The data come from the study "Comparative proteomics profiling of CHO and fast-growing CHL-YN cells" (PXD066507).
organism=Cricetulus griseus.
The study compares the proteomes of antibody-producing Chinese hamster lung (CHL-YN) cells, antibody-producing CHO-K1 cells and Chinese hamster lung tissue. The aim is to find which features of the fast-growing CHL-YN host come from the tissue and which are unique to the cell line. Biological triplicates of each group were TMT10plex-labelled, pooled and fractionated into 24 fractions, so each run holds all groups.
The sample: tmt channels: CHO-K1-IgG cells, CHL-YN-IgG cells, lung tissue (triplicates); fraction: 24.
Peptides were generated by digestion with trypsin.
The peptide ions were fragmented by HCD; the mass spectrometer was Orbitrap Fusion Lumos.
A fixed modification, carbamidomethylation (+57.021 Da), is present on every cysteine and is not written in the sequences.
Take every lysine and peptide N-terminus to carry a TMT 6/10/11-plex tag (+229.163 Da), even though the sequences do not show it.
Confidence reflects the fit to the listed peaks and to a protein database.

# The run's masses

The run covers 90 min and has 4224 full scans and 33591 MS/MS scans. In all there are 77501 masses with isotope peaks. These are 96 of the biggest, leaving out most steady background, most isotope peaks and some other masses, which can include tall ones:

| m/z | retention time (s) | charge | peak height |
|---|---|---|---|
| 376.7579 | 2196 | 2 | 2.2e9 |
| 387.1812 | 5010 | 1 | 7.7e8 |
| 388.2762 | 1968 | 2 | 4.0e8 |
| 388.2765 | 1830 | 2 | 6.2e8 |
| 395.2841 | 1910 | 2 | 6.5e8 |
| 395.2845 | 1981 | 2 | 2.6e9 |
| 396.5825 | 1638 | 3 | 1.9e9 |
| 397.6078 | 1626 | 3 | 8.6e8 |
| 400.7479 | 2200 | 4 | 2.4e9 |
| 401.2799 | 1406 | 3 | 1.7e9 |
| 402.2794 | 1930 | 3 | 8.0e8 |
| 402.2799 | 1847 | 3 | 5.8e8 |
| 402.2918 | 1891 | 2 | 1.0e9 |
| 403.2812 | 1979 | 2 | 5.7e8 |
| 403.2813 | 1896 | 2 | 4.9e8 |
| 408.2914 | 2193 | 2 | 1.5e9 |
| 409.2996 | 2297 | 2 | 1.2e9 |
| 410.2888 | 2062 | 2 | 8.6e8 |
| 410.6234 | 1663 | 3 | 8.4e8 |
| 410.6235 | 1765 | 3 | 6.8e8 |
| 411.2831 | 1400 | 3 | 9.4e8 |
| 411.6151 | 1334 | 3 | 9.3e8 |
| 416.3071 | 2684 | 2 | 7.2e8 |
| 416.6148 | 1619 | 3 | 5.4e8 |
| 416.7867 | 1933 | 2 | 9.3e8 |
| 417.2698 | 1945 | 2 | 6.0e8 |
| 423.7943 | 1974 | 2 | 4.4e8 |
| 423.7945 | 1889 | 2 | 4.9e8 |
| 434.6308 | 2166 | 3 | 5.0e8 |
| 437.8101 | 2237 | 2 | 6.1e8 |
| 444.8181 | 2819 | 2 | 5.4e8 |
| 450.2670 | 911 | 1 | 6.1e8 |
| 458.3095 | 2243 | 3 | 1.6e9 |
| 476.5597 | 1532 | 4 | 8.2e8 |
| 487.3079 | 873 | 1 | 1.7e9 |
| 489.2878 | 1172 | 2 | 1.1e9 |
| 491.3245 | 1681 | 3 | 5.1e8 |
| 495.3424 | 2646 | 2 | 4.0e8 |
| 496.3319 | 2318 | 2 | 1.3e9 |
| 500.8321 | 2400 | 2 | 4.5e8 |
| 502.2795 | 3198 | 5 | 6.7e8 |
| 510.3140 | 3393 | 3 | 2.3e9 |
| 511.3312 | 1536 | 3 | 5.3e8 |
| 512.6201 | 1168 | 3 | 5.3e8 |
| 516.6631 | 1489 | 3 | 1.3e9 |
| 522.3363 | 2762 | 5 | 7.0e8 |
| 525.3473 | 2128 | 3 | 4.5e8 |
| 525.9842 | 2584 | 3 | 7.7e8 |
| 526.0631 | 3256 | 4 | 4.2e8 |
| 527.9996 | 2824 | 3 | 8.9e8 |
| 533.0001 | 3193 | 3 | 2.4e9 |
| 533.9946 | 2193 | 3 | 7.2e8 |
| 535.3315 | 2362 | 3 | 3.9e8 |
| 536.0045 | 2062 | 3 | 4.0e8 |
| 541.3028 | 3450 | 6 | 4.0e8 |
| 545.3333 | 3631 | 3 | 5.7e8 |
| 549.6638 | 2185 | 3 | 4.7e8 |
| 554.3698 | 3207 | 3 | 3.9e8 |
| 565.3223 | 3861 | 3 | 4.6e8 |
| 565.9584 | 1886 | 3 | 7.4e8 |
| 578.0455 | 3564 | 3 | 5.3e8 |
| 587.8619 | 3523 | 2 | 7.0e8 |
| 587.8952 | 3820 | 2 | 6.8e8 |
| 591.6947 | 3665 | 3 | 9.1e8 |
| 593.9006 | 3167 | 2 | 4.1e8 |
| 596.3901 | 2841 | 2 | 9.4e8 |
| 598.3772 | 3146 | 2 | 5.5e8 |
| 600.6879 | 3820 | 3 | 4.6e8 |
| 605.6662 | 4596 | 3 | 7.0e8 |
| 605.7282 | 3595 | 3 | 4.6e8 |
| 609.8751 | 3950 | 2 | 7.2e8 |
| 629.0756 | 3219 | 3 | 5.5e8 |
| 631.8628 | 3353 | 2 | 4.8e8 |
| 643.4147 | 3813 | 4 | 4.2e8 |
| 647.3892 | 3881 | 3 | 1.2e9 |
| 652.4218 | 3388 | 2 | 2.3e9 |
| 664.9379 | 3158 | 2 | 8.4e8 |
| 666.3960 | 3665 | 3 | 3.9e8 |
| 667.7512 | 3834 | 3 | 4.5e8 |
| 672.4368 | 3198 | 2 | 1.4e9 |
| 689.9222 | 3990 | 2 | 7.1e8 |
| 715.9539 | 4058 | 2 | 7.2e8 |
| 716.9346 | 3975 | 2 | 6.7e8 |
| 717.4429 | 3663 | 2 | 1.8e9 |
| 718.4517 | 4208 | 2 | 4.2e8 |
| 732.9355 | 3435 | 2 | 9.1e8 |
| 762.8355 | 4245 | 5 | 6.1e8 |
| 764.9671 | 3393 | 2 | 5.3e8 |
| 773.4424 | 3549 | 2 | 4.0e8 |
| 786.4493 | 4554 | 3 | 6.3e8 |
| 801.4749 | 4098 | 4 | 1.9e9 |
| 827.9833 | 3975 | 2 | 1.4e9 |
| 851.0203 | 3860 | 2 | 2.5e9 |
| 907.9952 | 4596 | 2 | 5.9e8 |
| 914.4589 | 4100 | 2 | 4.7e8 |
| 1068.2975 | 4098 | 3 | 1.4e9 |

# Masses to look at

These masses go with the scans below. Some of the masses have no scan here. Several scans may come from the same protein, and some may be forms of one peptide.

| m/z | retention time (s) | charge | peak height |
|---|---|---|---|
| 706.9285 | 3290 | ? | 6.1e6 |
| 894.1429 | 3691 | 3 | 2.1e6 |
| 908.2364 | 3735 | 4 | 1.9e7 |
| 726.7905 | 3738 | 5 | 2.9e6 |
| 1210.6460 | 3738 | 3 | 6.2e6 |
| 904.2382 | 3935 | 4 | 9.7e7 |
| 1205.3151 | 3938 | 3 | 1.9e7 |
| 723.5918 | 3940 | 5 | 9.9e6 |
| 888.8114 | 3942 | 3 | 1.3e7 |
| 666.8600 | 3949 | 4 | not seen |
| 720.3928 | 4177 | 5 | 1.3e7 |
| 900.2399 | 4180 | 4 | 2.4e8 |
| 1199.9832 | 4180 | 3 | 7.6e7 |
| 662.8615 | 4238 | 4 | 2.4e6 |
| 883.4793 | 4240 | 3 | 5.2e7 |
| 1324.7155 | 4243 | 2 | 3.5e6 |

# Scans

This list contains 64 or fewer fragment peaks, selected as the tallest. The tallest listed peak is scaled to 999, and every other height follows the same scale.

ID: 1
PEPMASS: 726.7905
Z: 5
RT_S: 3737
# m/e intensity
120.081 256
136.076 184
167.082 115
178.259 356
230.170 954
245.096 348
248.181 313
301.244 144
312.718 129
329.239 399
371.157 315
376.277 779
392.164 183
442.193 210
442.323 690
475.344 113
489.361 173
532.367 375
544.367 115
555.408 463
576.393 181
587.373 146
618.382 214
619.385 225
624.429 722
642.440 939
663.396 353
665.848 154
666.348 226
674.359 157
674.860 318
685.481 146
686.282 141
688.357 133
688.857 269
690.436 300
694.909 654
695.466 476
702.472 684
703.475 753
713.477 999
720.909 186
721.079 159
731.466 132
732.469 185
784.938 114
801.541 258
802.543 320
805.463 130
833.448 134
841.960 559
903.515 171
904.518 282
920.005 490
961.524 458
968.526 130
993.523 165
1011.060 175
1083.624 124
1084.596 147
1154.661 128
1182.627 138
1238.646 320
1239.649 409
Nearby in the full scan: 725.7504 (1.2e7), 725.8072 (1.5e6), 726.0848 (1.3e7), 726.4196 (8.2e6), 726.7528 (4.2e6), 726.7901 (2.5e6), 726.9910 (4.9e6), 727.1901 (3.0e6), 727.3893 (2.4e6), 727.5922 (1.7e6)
Suggested sequence: VIISAPSADAPM(ox)FVM(ox)GVNQDKYDNSLK - 0.99
Protein: Glyceraldehyde-3-phosphate dehydrogenase (GAPDH, P17244)
Labelled peaks:
Imm-F	120.081
Imm-Y	136.076
whole tag	230.170
int. PM(ox)	245.096
a1	301.244
b1	329.239
int. PSAD	371.157
y1	376.277
int. PM(ox)F	392.164
int. PSADA	442.193
b2	442.323
y2	489.361
b3	555.408
y3	576.393
b4-H2O	624.429
b4	642.440
y7^2+	663.396
a5	685.481
y4	690.436
b5-H2O	695.466
b5	713.477
y8^2+	720.909
y9^2+	784.938
y5	805.463
y10-NH3^2+	833.448
y10^2+	841.960
y12^2+	920.005
y13-CH4SO^2+	961.524
y6	968.526
y13^2+	993.523
b9	1083.624
b10	1154.661
y17^2+	1238.646

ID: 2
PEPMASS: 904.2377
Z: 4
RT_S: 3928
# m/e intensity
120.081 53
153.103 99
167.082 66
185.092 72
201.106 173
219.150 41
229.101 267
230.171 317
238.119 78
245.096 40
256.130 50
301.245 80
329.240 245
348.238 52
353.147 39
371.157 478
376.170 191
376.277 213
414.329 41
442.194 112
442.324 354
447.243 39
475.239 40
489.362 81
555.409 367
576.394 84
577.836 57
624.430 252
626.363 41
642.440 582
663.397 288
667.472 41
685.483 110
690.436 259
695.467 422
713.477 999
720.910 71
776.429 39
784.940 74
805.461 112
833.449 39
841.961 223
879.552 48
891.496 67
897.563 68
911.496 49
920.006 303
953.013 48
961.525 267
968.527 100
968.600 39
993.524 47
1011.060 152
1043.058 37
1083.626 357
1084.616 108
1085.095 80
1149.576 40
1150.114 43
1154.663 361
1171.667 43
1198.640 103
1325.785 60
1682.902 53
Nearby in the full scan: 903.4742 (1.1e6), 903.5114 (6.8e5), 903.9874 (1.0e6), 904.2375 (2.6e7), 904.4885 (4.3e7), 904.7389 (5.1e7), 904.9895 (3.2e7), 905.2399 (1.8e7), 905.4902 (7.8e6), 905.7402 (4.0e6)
Against scan 1, the neutral mass is about 15.99 Da lighter. Shared peaks include scan 1's y5, y6, y7^2+, y8^2+, y9^2+, y10^2+, y12^2+ and y13^2+.
Suggested sequence: VIISAPSADAPMFVM(ox)GVNQDKYDNSLK - 0.98
Protein: Glyceraldehyde-3-phosphate dehydrogenase (GAPDH, P17244)
Labelled peaks:
Imm-F	120.081
int. PS-H2O	167.082
int. PS	185.092
int. PM-CO	201.106
int. PM	229.101
whole tag	230.171
int. SAP-H2O	238.119
int. SAP	256.130
a1	301.245
b1	329.240
int. PSAD	371.157
int. PMF	376.170
y1	376.277
a2	414.329
int. PSADA	442.194
b2	442.324
int. PMFV	475.239
y2	489.362
b3	555.409
y3	576.394
b4-H2O	624.430
b4	642.440
y7^2+	663.397
a5	685.483
y4	690.436
b5-H2O	695.467
b5	713.477
y8^2+	720.910
y9-NH3^2+	776.429
y9^2+	784.940
y5	805.461
y10-NH3^2+	833.449
y10^2+	841.961
b7-H2O	879.552
y11^2+	891.496
b7	897.563
y12-NH3^2+	911.496
y12^2+	920.006
y13-CH4SO^2+	961.525
y6	968.527
b8	968.600
y13^2+	993.524
y14-CH4SO^2+	1011.060
y14^2+	1043.058
b9	1083.626
b10	1154.663
y7	1325.785
y10	1682.902

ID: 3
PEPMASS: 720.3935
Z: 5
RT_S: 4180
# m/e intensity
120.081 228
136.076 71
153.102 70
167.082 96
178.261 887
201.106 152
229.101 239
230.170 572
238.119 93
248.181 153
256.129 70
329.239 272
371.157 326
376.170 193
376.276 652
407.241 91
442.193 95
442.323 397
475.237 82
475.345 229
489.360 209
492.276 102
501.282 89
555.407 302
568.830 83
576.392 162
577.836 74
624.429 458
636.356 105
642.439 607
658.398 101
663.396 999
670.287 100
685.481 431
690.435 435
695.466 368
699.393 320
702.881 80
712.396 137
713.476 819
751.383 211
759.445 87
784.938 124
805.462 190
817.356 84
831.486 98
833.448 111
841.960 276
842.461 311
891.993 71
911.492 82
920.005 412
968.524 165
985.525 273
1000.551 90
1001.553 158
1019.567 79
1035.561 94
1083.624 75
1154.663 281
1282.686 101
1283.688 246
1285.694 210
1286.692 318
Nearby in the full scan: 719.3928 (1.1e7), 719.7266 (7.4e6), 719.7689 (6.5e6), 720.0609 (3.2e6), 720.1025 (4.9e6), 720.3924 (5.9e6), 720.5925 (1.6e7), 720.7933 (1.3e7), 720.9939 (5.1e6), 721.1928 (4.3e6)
Relative to scan 2, the neutral mass is about 15.99 Da lighter. Shared peaks include that scan's y3, y4, y5, y6, y7^2+, y9^2+, y10^2+ and y12^2+. Shifted by that mass, divided by the ion's charge: that scan's y13^2+ to 985.525.
Suggested sequence: VIISAPSADAPMFVMGVNQDKYDNSLK - 0.99
Protein: Glyceraldehyde-3-phosphate dehydrogenase (GAPDH, P17244)
Labelled peaks:
Imm-F	120.081
Imm-Y	136.076
int. PM-CO	201.106
int. PM	229.101
whole tag	230.170
int. SAP-H2O	238.119
int. SAP	256.129
b1	329.239
int. PSAD	371.157
int. PMF	376.170
y1	376.276
int. PSADA	442.193
b2	442.323
int. PMFV	475.237
y2	489.360
b3	555.407
y3	576.392
b4-H2O	624.429
int. DKY	636.356
b4	642.439
y7^2+	663.396
a5	685.481
y4	690.435
b5-H2O	695.466
y8-NH3^2+	712.396
b5	713.476
int. DKYD	751.383
y9^2+	784.938
y5	805.462
y10-NH3^2+	833.448
y10^2+	841.960
y10^2+ 13C	842.461
y12-NH3^2+	911.492
y12^2+	920.005
y6	968.524
y13^2+	985.525
b9	1083.624
b10	1154.663

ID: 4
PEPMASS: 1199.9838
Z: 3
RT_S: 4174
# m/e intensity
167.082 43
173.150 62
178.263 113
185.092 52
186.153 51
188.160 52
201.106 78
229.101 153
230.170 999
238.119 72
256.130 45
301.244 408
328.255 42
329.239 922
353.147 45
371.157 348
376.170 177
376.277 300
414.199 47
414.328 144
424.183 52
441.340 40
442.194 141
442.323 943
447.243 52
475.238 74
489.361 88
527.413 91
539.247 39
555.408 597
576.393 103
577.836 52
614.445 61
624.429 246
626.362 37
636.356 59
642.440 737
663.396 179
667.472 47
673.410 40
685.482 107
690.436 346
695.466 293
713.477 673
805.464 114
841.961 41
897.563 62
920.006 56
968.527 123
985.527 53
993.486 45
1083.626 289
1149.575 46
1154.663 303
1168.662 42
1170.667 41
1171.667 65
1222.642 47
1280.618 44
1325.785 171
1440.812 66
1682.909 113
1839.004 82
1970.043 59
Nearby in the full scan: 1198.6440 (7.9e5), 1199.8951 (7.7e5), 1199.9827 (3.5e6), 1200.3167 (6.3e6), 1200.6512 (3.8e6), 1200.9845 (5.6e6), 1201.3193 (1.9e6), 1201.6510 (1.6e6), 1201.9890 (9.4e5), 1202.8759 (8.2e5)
Same neutral mass as scan 3, in a different charge state and at about the same time. Recurring here: that scan's y3, y4, y5, y6, y7^2+, y10^2+, y12^2+ and y13^2+.
Suggested sequence: VIISAPSADAPMFVMGVNQDKYDNSLK - 0.99
Protein: Glyceraldehyde-3-phosphate dehydrogenase (GAPDH, P17244)
Labelled peaks:
int. PS-H2O	167.082
int. PS	185.092
int. PM-CO	201.106
int. PM	229.101
whole tag	230.170
int. SAP-H2O	238.119
int. SAP	256.130
a1	301.244
b1	329.239
int. PSAD	371.157
int. PMF	376.170
y1	376.277
a2	414.328
int. PSADA	442.194
b2	442.323
int. PMFV	475.238
y2	489.361
a3	527.413
int. PSADAP	539.247
b3	555.408
y3	576.393
a4	614.445
b4-H2O	624.429
int. DKY	636.356
b4	642.440
y7^2+	663.396
y4-NH3	673.410
a5	685.482
y4	690.436
b5-H2O	695.466
b5	713.477
y5	805.464
y10^2+	841.961
b7	897.563
y12^2+	920.006
y6	968.527
y13^2+	985.527
b9	1083.626
b10	1154.663
y17^2+	1222.642
y7	1325.785
y8	1440.812
y10	1682.909
y12	1839.004
y13	1970.043

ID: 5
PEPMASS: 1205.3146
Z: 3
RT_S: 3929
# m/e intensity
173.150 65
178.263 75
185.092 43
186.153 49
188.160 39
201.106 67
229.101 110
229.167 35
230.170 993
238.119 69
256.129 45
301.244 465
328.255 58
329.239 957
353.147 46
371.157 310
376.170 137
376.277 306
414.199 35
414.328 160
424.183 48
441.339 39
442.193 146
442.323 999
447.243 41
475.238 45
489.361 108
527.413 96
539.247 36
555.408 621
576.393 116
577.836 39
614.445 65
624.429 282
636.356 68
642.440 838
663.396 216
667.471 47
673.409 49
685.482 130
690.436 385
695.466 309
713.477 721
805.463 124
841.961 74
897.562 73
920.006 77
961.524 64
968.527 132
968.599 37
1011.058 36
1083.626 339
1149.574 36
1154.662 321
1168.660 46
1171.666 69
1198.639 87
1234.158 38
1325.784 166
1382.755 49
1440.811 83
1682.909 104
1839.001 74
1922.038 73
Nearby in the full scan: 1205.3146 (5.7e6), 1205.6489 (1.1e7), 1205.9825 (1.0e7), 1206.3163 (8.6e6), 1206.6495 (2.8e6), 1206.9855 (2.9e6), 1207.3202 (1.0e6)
The same neutral mass as scan 2, in a different charge state and at about the same time. Recurring here: that scan's y4, y5, y6, y7, y7^2+, y10, y10^2+ and y12^2+.
Suggested sequence: VIISAPSADAPMFVM(ox)GVNQDKYDNSLK - 0.90; alternatively VIISAPSADAPM(ox)FVMGVNQDKYDNSLK - 0.10
The site of the modification is ambiguous.
Protein: Glyceraldehyde-3-phosphate dehydrogenase (GAPDH, P17244)
Labelled peaks (first sequence):
int. PS	185.092
int. PM-CO	201.106
int. PM	229.101
whole tag	230.170
int. SAP-H2O	238.119
int. SAP	256.129
a1	301.244
b1	329.239
int. PSAD	371.157
int. PMF	376.170
y1	376.277
a2	414.328
int. PSADA	442.193
b2	442.323
int. PMFV	475.238
y2	489.361
a3	527.413
int. PSADAP	539.247
b3	555.408
y3	576.393
a4	614.445
b4-H2O	624.429
int. DKY	636.356
b4	642.440
y7^2+	663.396
y4-NH3	673.409
a5	685.482
y4	690.436
b5-H2O	695.466
b5	713.477
y5	805.463
y10^2+	841.961
b7	897.562
y12^2+	920.006
y6	968.527
b8	968.599
b9	1083.626
b10	1154.662
y7	1325.784
b12	1382.755
y8	1440.811
y10	1682.909
y12	1839.001
y13-CH4SO	1922.038

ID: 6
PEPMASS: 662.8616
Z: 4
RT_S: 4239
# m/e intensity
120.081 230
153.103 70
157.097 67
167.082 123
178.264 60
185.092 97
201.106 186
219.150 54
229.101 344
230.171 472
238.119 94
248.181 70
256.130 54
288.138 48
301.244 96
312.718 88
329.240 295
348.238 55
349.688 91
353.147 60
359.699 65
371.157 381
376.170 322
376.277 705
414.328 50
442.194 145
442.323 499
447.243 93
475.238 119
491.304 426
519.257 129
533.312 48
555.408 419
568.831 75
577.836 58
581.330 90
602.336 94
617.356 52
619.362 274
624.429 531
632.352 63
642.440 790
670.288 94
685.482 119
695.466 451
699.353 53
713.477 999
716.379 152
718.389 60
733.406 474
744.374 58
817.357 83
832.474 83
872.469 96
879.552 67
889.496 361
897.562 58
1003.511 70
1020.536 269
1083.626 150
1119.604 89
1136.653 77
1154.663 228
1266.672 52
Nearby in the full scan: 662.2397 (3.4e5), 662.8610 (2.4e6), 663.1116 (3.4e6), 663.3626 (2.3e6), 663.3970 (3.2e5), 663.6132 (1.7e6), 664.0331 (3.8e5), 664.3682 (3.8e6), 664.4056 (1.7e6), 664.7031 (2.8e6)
Relative to scan 4, the neutral mass is about 949.51 Da lighter. Recurring here: scan 4's b2, b3, b4, b5, b7, b9, b10 and y1. Shifted by that mass: that scan's y8 to 491.304 (y2 here), y10 to 733.406 (y4 here), y12 to 889.496 (y6 here), y13 to 1020.536 (y7 here).
Suggested sequence: VIISAPSADAPMFVMGVNQDK - 0.99
Protein: Glyceraldehyde-3-phosphate dehydrogenase (GAPDH, P17244)
Labelled peaks:
Imm-F	120.081
int. GV	157.097
int. PS-H2O	167.082
int. PS	185.092
int. PM-CO	201.106
int. PM	229.101
whole tag	230.171
int. SAP-H2O	238.119
int. SAP	256.130
int. VMG	288.138
a1	301.244
b1	329.240
int. PSAD	371.157
int. PMF	376.170
y1	376.277
a2	414.328
int. PSADA	442.194
b2	442.323
int. PMFV	475.238
y2	491.304
b3	555.408
y3-NH3	602.336
y3	619.362
b4-H2O	624.429
b4	642.440
a5	685.482
b5-H2O	695.466
b5	713.477
y4-NH3	716.379
y4	733.406
y5	832.474
y6-NH3	872.469
b7-H2O	879.552
y6	889.496
b7	897.562
y7-NH3	1003.511
y7	1020.536
b9	1083.626
y8	1119.604
b10-H2O	1136.653
b10	1154.663
y9	1266.672

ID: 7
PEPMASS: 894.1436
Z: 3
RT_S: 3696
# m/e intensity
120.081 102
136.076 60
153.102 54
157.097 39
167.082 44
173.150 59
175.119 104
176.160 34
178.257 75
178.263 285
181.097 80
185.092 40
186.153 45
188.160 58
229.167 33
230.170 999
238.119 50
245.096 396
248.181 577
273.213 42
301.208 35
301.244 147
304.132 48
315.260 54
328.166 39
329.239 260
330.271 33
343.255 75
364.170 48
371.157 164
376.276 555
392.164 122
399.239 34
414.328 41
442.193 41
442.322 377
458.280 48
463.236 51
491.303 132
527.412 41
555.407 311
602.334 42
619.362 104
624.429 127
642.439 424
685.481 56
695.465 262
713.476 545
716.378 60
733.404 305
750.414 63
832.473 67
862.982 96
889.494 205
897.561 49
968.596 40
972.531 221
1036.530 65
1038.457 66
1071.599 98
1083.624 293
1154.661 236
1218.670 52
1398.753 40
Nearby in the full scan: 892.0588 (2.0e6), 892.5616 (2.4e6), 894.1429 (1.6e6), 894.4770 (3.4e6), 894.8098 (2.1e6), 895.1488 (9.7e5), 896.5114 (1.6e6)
Relative to scan 6, the neutral mass is about 31.99 Da heavier. The peaks in common include scan 6's b9, b10, y1, y2, y3, y4, y5 and y6.
Suggested sequence: VIISAPSADAPM(ox)FVM(ox)GVNQDK - 0.99
Protein: Glyceraldehyde-3-phosphate dehydrogenase (GAPDH, P17244)
Labelled peaks:
Imm-F	120.081
int. GV	157.097
int. PS-H2O	167.082
int. PS	185.092
whole tag	230.170
int. PM(ox)	245.096
a1	301.244
int. VM(ox)G	304.132
b1	329.239
int. PSAD	371.157
y1	376.276
int. PM(ox)F	392.164
a2	414.328
int. PSADA	442.193
b2	442.322
y2	491.303
a3	527.412
b3	555.407
y3-NH3	602.334
y3	619.362
b4-H2O	624.429
b4	642.439
a5	685.481
b5-H2O	695.465
b5	713.476
y4-NH3	716.378
y4	733.404
y5	832.473
y6	889.494
b7	897.561
b8	968.596
y7-CH4SO	972.531
y7	1036.530
y8-CH4SO	1071.599
b9	1083.624
b10	1154.661
y9-CH4SO	1218.670
b12	1398.753

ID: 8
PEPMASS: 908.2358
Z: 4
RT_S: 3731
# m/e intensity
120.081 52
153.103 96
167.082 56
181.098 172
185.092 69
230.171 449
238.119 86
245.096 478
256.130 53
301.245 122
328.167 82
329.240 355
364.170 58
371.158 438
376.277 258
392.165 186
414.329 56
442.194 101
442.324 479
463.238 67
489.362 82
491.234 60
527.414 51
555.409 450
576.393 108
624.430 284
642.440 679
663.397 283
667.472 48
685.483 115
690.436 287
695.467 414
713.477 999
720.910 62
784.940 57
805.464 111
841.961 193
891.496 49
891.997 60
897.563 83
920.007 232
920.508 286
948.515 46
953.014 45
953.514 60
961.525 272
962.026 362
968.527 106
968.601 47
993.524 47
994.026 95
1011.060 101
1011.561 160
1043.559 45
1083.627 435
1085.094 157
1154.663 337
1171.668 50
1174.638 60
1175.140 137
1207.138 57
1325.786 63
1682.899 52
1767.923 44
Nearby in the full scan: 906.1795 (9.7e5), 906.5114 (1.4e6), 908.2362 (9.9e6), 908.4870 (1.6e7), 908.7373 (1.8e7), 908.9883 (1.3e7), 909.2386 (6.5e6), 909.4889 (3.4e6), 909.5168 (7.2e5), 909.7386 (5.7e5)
Same neutral mass as scan 1, at another charge and at about the same time. The peaks in common include scan 1's y5, y6, y7^2+, y8^2+, y9^2+, y10^2+, y12^2+ and y13^2+.
Suggested sequence: VIISAPSADAPM(ox)FVM(ox)GVNQDKYDNSLK - 0.99
Protein: Glyceraldehyde-3-phosphate dehydrogenase (GAPDH, P17244)
Labelled peaks:
Imm-F	120.081
int. PS-H2O	167.082
int. PS	185.092
whole tag	230.171
int. SAP-H2O	238.119
int. PM(ox)	245.096
int. SAP	256.130
a1	301.245
b1	329.240
int. PSAD	371.158
y1	376.277
int. PM(ox)F	392.165
a2	414.329
int. PSADA	442.194
b2	442.324
y2	489.362
int. PM(ox)FV	491.234
a3	527.414
b3	555.409
y3	576.393
b4-H2O	624.430
b4	642.440
y7^2+	663.397
a5	685.483
y4	690.436
b5-H2O	695.467
b5	713.477
y8^2+	720.910
y9^2+	784.940
y5	805.464
y10^2+	841.961
y11^2+	891.496
y11^2+ 13C	891.997
b7	897.563
y12^2+	920.007
y12^2+ 13C	920.508
y13-CH4SO^2+	961.525
y13-CH4SO^2+ 13C	962.026
y6	968.527
b8	968.601
y13^2+	993.524
y13^2+ 13C	994.026
b9	1083.627
b10	1154.663
y7	1325.786

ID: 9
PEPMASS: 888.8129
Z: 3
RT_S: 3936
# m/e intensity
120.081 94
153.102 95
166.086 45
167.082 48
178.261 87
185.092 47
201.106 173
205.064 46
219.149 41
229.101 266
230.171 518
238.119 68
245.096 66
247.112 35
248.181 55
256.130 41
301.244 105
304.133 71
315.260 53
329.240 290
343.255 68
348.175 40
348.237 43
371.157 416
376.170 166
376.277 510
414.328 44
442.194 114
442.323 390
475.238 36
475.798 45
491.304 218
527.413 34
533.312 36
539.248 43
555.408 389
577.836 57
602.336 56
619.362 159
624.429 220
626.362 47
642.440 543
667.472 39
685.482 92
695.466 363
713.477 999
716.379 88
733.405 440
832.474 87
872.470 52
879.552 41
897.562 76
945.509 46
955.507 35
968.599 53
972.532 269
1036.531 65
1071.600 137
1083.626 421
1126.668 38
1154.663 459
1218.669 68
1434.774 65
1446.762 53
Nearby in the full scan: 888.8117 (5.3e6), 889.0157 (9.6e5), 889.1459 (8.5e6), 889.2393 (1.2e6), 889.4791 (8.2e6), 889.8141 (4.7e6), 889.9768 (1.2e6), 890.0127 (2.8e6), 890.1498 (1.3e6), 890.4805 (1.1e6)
Compared with scan 7, this peptide measures about 15.99 Da lighter. The peaks in common include scan 7's b9, b10, y1, y2, y3, y4, y5 and y7.
Suggested sequence: VIISAPSADAPMFVM(ox)GVNQDK - 0.98
Protein: Glyceraldehyde-3-phosphate dehydrogenase (GAPDH, P17244)
Labelled peaks:
Imm-F	120.081
int. PS-H2O	167.082
int. PS	185.092
int. PM-CO	201.106
int. M(ox)G	205.064
int. PM	229.101
whole tag	230.171
int. SAP-H2O	238.119
int. VM(ox)	247.112
int. SAP	256.130
a1	301.244
int. VM(ox)G	304.133
b1	329.240
int. PSAD	371.157
int. PMF	376.170
y1	376.277
a2	414.328
int. PSADA	442.194
b2	442.323
int. PMFV	475.238
y2	491.304
a3	527.413
int. PSADAP	539.248
b3	555.408
y3-NH3	602.336
y3	619.362
b4-H2O	624.429
b4	642.440
a5	685.482
b5-H2O	695.466
b5	713.477
y4-NH3	716.379
y4	733.405
y5	832.474
y6-NH3	872.470
b7-H2O	879.552
b7	897.562
b8	968.599
y7-CH4SO	972.532
y7	1036.531
y8-CH4SO	1071.600
b9	1083.626
a10	1126.668
b10	1154.663
y9-CH4SO	1218.669
y11-CH4SO	1446.762

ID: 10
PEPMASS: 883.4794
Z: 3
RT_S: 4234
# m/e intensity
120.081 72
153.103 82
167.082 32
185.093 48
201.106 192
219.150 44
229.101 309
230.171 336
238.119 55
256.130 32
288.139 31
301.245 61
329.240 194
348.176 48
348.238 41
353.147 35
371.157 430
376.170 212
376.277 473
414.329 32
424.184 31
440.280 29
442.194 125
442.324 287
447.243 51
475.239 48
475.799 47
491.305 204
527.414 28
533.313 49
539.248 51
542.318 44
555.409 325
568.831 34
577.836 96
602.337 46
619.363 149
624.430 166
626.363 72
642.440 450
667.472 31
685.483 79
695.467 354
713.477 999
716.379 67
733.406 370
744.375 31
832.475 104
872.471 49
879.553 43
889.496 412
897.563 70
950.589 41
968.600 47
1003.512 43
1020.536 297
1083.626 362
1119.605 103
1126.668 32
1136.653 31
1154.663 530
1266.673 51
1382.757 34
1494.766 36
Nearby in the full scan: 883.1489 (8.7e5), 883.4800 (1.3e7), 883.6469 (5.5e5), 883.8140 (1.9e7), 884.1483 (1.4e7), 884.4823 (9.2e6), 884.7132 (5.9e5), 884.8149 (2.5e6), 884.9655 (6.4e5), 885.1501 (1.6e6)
The same neutral mass as scan 6, in a different charge state and at about the same time. Recurring here: that scan's y2, y3, y4, y5, y6, y7, y8 and y9.
Suggested sequence: VIISAPSADAPMFVMGVNQDK - 0.99
Protein: Glyceraldehyde-3-phosphate dehydrogenase (GAPDH, P17244)
Labelled peaks:
Imm-F	120.081
int. PS-H2O	167.082
int. PS	185.093
int. PM-CO	201.106
int. PM	229.101
whole tag	230.171
int. SAP-H2O	238.119
int. SAP	256.130
int. VMG	288.139
a1	301.245
b1	329.240
int. PSAD	371.157
int. PMF	376.170
y1	376.277
a2	414.329
int. PSADA	442.194
b2	442.324
int. PMFV	475.239
y2	491.305
a3	527.414
int. PSADAP	539.248
b3	555.409
y3-NH3	602.337
y3	619.363
b4-H2O	624.430
b4	642.440
a5	685.483
b5-H2O	695.467
b5	713.477
y4-NH3	716.379
y4	733.406
y5	832.475
y6-NH3	872.471
b7-H2O	879.553
y6	889.496
b7	897.563
b8-H2O	950.589
b8	968.600
y7-NH3	1003.512
y7	1020.536
b9	1083.626
y8	1119.605
a10	1126.668
b10-H2O	1136.653
b10	1154.663
y9	1266.673
b12	1382.757
y11	1494.766

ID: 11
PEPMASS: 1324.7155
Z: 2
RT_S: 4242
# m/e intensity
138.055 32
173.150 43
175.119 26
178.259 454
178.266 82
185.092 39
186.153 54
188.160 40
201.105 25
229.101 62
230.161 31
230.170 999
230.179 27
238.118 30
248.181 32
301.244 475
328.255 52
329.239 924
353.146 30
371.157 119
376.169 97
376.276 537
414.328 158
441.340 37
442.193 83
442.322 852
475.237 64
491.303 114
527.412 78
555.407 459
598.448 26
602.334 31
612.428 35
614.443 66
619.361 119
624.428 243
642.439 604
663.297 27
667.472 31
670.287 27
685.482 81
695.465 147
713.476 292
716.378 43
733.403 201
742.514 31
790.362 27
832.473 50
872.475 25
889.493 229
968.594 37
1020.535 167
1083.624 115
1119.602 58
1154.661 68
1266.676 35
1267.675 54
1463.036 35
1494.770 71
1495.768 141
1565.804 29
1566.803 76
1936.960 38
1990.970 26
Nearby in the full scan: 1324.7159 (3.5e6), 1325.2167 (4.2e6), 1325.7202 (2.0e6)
The same neutral mass as scan 10, in a different charge state and at about the same time. Recurring here: scan 10's y3, y4, y5, y6, y7, y8, y9 and y11.
Suggested sequence: VIISAPSADAPMFVMGVNQDK - 0.99
Protein: Glyceraldehyde-3-phosphate dehydrogenase (GAPDH, P17244)
Labelled peaks:
int. PS	185.092
int. PM-CO	201.105
int. PM	229.101
whole tag	230.170
a1	301.244
b1	329.239
int. PSAD	371.157
int. PMF	376.169
y1	376.276
a2	414.328
int. PSADA	442.193
b2	442.322
int. PMFV	475.237
y2	491.303
a3	527.412
b3	555.407
y3-NH3	602.334
a4	614.443
y3	619.361
b4-H2O	624.428
b4	642.439
int. PMFVMG	663.297
a5	685.482
b5-H2O	695.465
b5	713.476
y4-NH3	716.378
y4	733.403
y5	832.473
y6-NH3	872.475
y6	889.493
b8	968.594
y7	1020.535
b9	1083.624
y8	1119.602
b10	1154.661
y9	1266.676
y9 13C	1267.675
y11	1494.770
y12	1565.804

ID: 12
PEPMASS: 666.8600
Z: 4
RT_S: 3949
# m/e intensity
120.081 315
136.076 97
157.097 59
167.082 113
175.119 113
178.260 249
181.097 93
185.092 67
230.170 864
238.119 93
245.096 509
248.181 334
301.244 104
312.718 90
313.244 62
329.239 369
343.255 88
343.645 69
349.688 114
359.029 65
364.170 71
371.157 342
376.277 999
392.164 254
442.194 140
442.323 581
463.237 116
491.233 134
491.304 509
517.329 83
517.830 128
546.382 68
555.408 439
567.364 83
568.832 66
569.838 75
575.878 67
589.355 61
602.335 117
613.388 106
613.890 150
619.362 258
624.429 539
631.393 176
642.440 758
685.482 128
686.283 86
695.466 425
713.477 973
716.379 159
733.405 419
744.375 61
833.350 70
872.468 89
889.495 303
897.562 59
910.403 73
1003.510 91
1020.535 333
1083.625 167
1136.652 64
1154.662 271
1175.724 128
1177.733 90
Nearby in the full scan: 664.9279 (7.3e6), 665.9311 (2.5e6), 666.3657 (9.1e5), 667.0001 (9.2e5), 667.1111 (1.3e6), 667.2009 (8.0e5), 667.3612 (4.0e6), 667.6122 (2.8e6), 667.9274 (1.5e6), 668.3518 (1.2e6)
Same neutral mass as scan 9, in a different charge state and at about the same time. A modification may sit on another residue here, which would move the fragments between the two sites. Shared peaks include scan 9's b5, b7, b9, b10, y1, y2, y3 and y4.
Suggested sequence: VIISAPSADAPM(ox)FVMGVNQDK - 0.95
Protein: Glyceraldehyde-3-phosphate dehydrogenase (GAPDH, P17244)
Labelled peaks:
Imm-F	120.081
int. GV	157.097
int. PS-H2O	167.082
int. PS	185.092
whole tag	230.170
int. PM(ox)	245.096
a1	301.244
b1	329.239
int. PSAD	371.157
y1	376.277
int. PM(ox)F	392.164
int. PSADA	442.194
b2	442.323
int. PM(ox)FV	491.233
y2	491.304
b3	555.408
y3-NH3	602.335
y3	619.362
b4-H2O	624.429
b4	642.440
a5	685.482
b5-H2O	695.466
b5	713.477
y4-NH3	716.379
y4	733.405
y6-NH3	872.468
y6	889.495
b7	897.562
y7-NH3	1003.510
y7	1020.535
b9	1083.625
b10-H2O	1136.652
b10	1154.662

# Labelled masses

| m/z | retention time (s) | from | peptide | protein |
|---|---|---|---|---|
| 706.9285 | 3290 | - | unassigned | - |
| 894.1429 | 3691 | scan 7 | VIISAPSADAPM(ox)FVM(ox)GVNQDK | GAPDH |
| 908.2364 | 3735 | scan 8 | VIISAPSADAPM(ox)FVM(ox)GVNQDKYDNSLK | GAPDH |
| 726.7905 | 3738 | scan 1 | VIISAPSADAPM(ox)FVM(ox)GVNQDKYDNSLK | GAPDH |
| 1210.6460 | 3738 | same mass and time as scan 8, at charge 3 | VIISAPSADAPM(ox)FVM(ox)GVNQDKYDNSLK | GAPDH |
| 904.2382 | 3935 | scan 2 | VIISAPSADAPMFVM(ox)GVNQDKYDNSLK | GAPDH |
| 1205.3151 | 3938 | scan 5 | VIISAPSADAPMFVM(ox)GVNQDKYDNSLK (site uncertain) | GAPDH |
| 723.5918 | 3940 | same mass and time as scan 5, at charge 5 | VIISAPSADAPMFVM(ox)GVNQDKYDNSLK (site uncertain) | GAPDH |
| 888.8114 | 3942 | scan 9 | VIISAPSADAPMFVM(ox)GVNQDK | GAPDH |
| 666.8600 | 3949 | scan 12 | VIISAPSADAPM(ox)FVMGVNQDK | GAPDH |
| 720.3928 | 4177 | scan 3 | VIISAPSADAPMFVMGVNQDKYDNSLK | GAPDH |
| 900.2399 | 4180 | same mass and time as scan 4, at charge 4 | VIISAPSADAPMFVMGVNQDKYDNSLK | GAPDH |
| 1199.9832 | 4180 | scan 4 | VIISAPSADAPMFVMGVNQDKYDNSLK | GAPDH |
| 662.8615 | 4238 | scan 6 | VIISAPSADAPMFVMGVNQDK | GAPDH |
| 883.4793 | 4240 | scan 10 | VIISAPSADAPMFVMGVNQDK | GAPDH |
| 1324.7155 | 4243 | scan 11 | VIISAPSADAPMFVMGVNQDK | GAPDH |

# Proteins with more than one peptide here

- Scans 1, 2, 3, 4, 5, 6, 7, 8, 9, 10, 11 and 12: 2 peptides of Glyceraldehyde-3-phosphate dehydrogenase (GAPDH, P17244). These scans cover residues 117-143 of its 333 residues.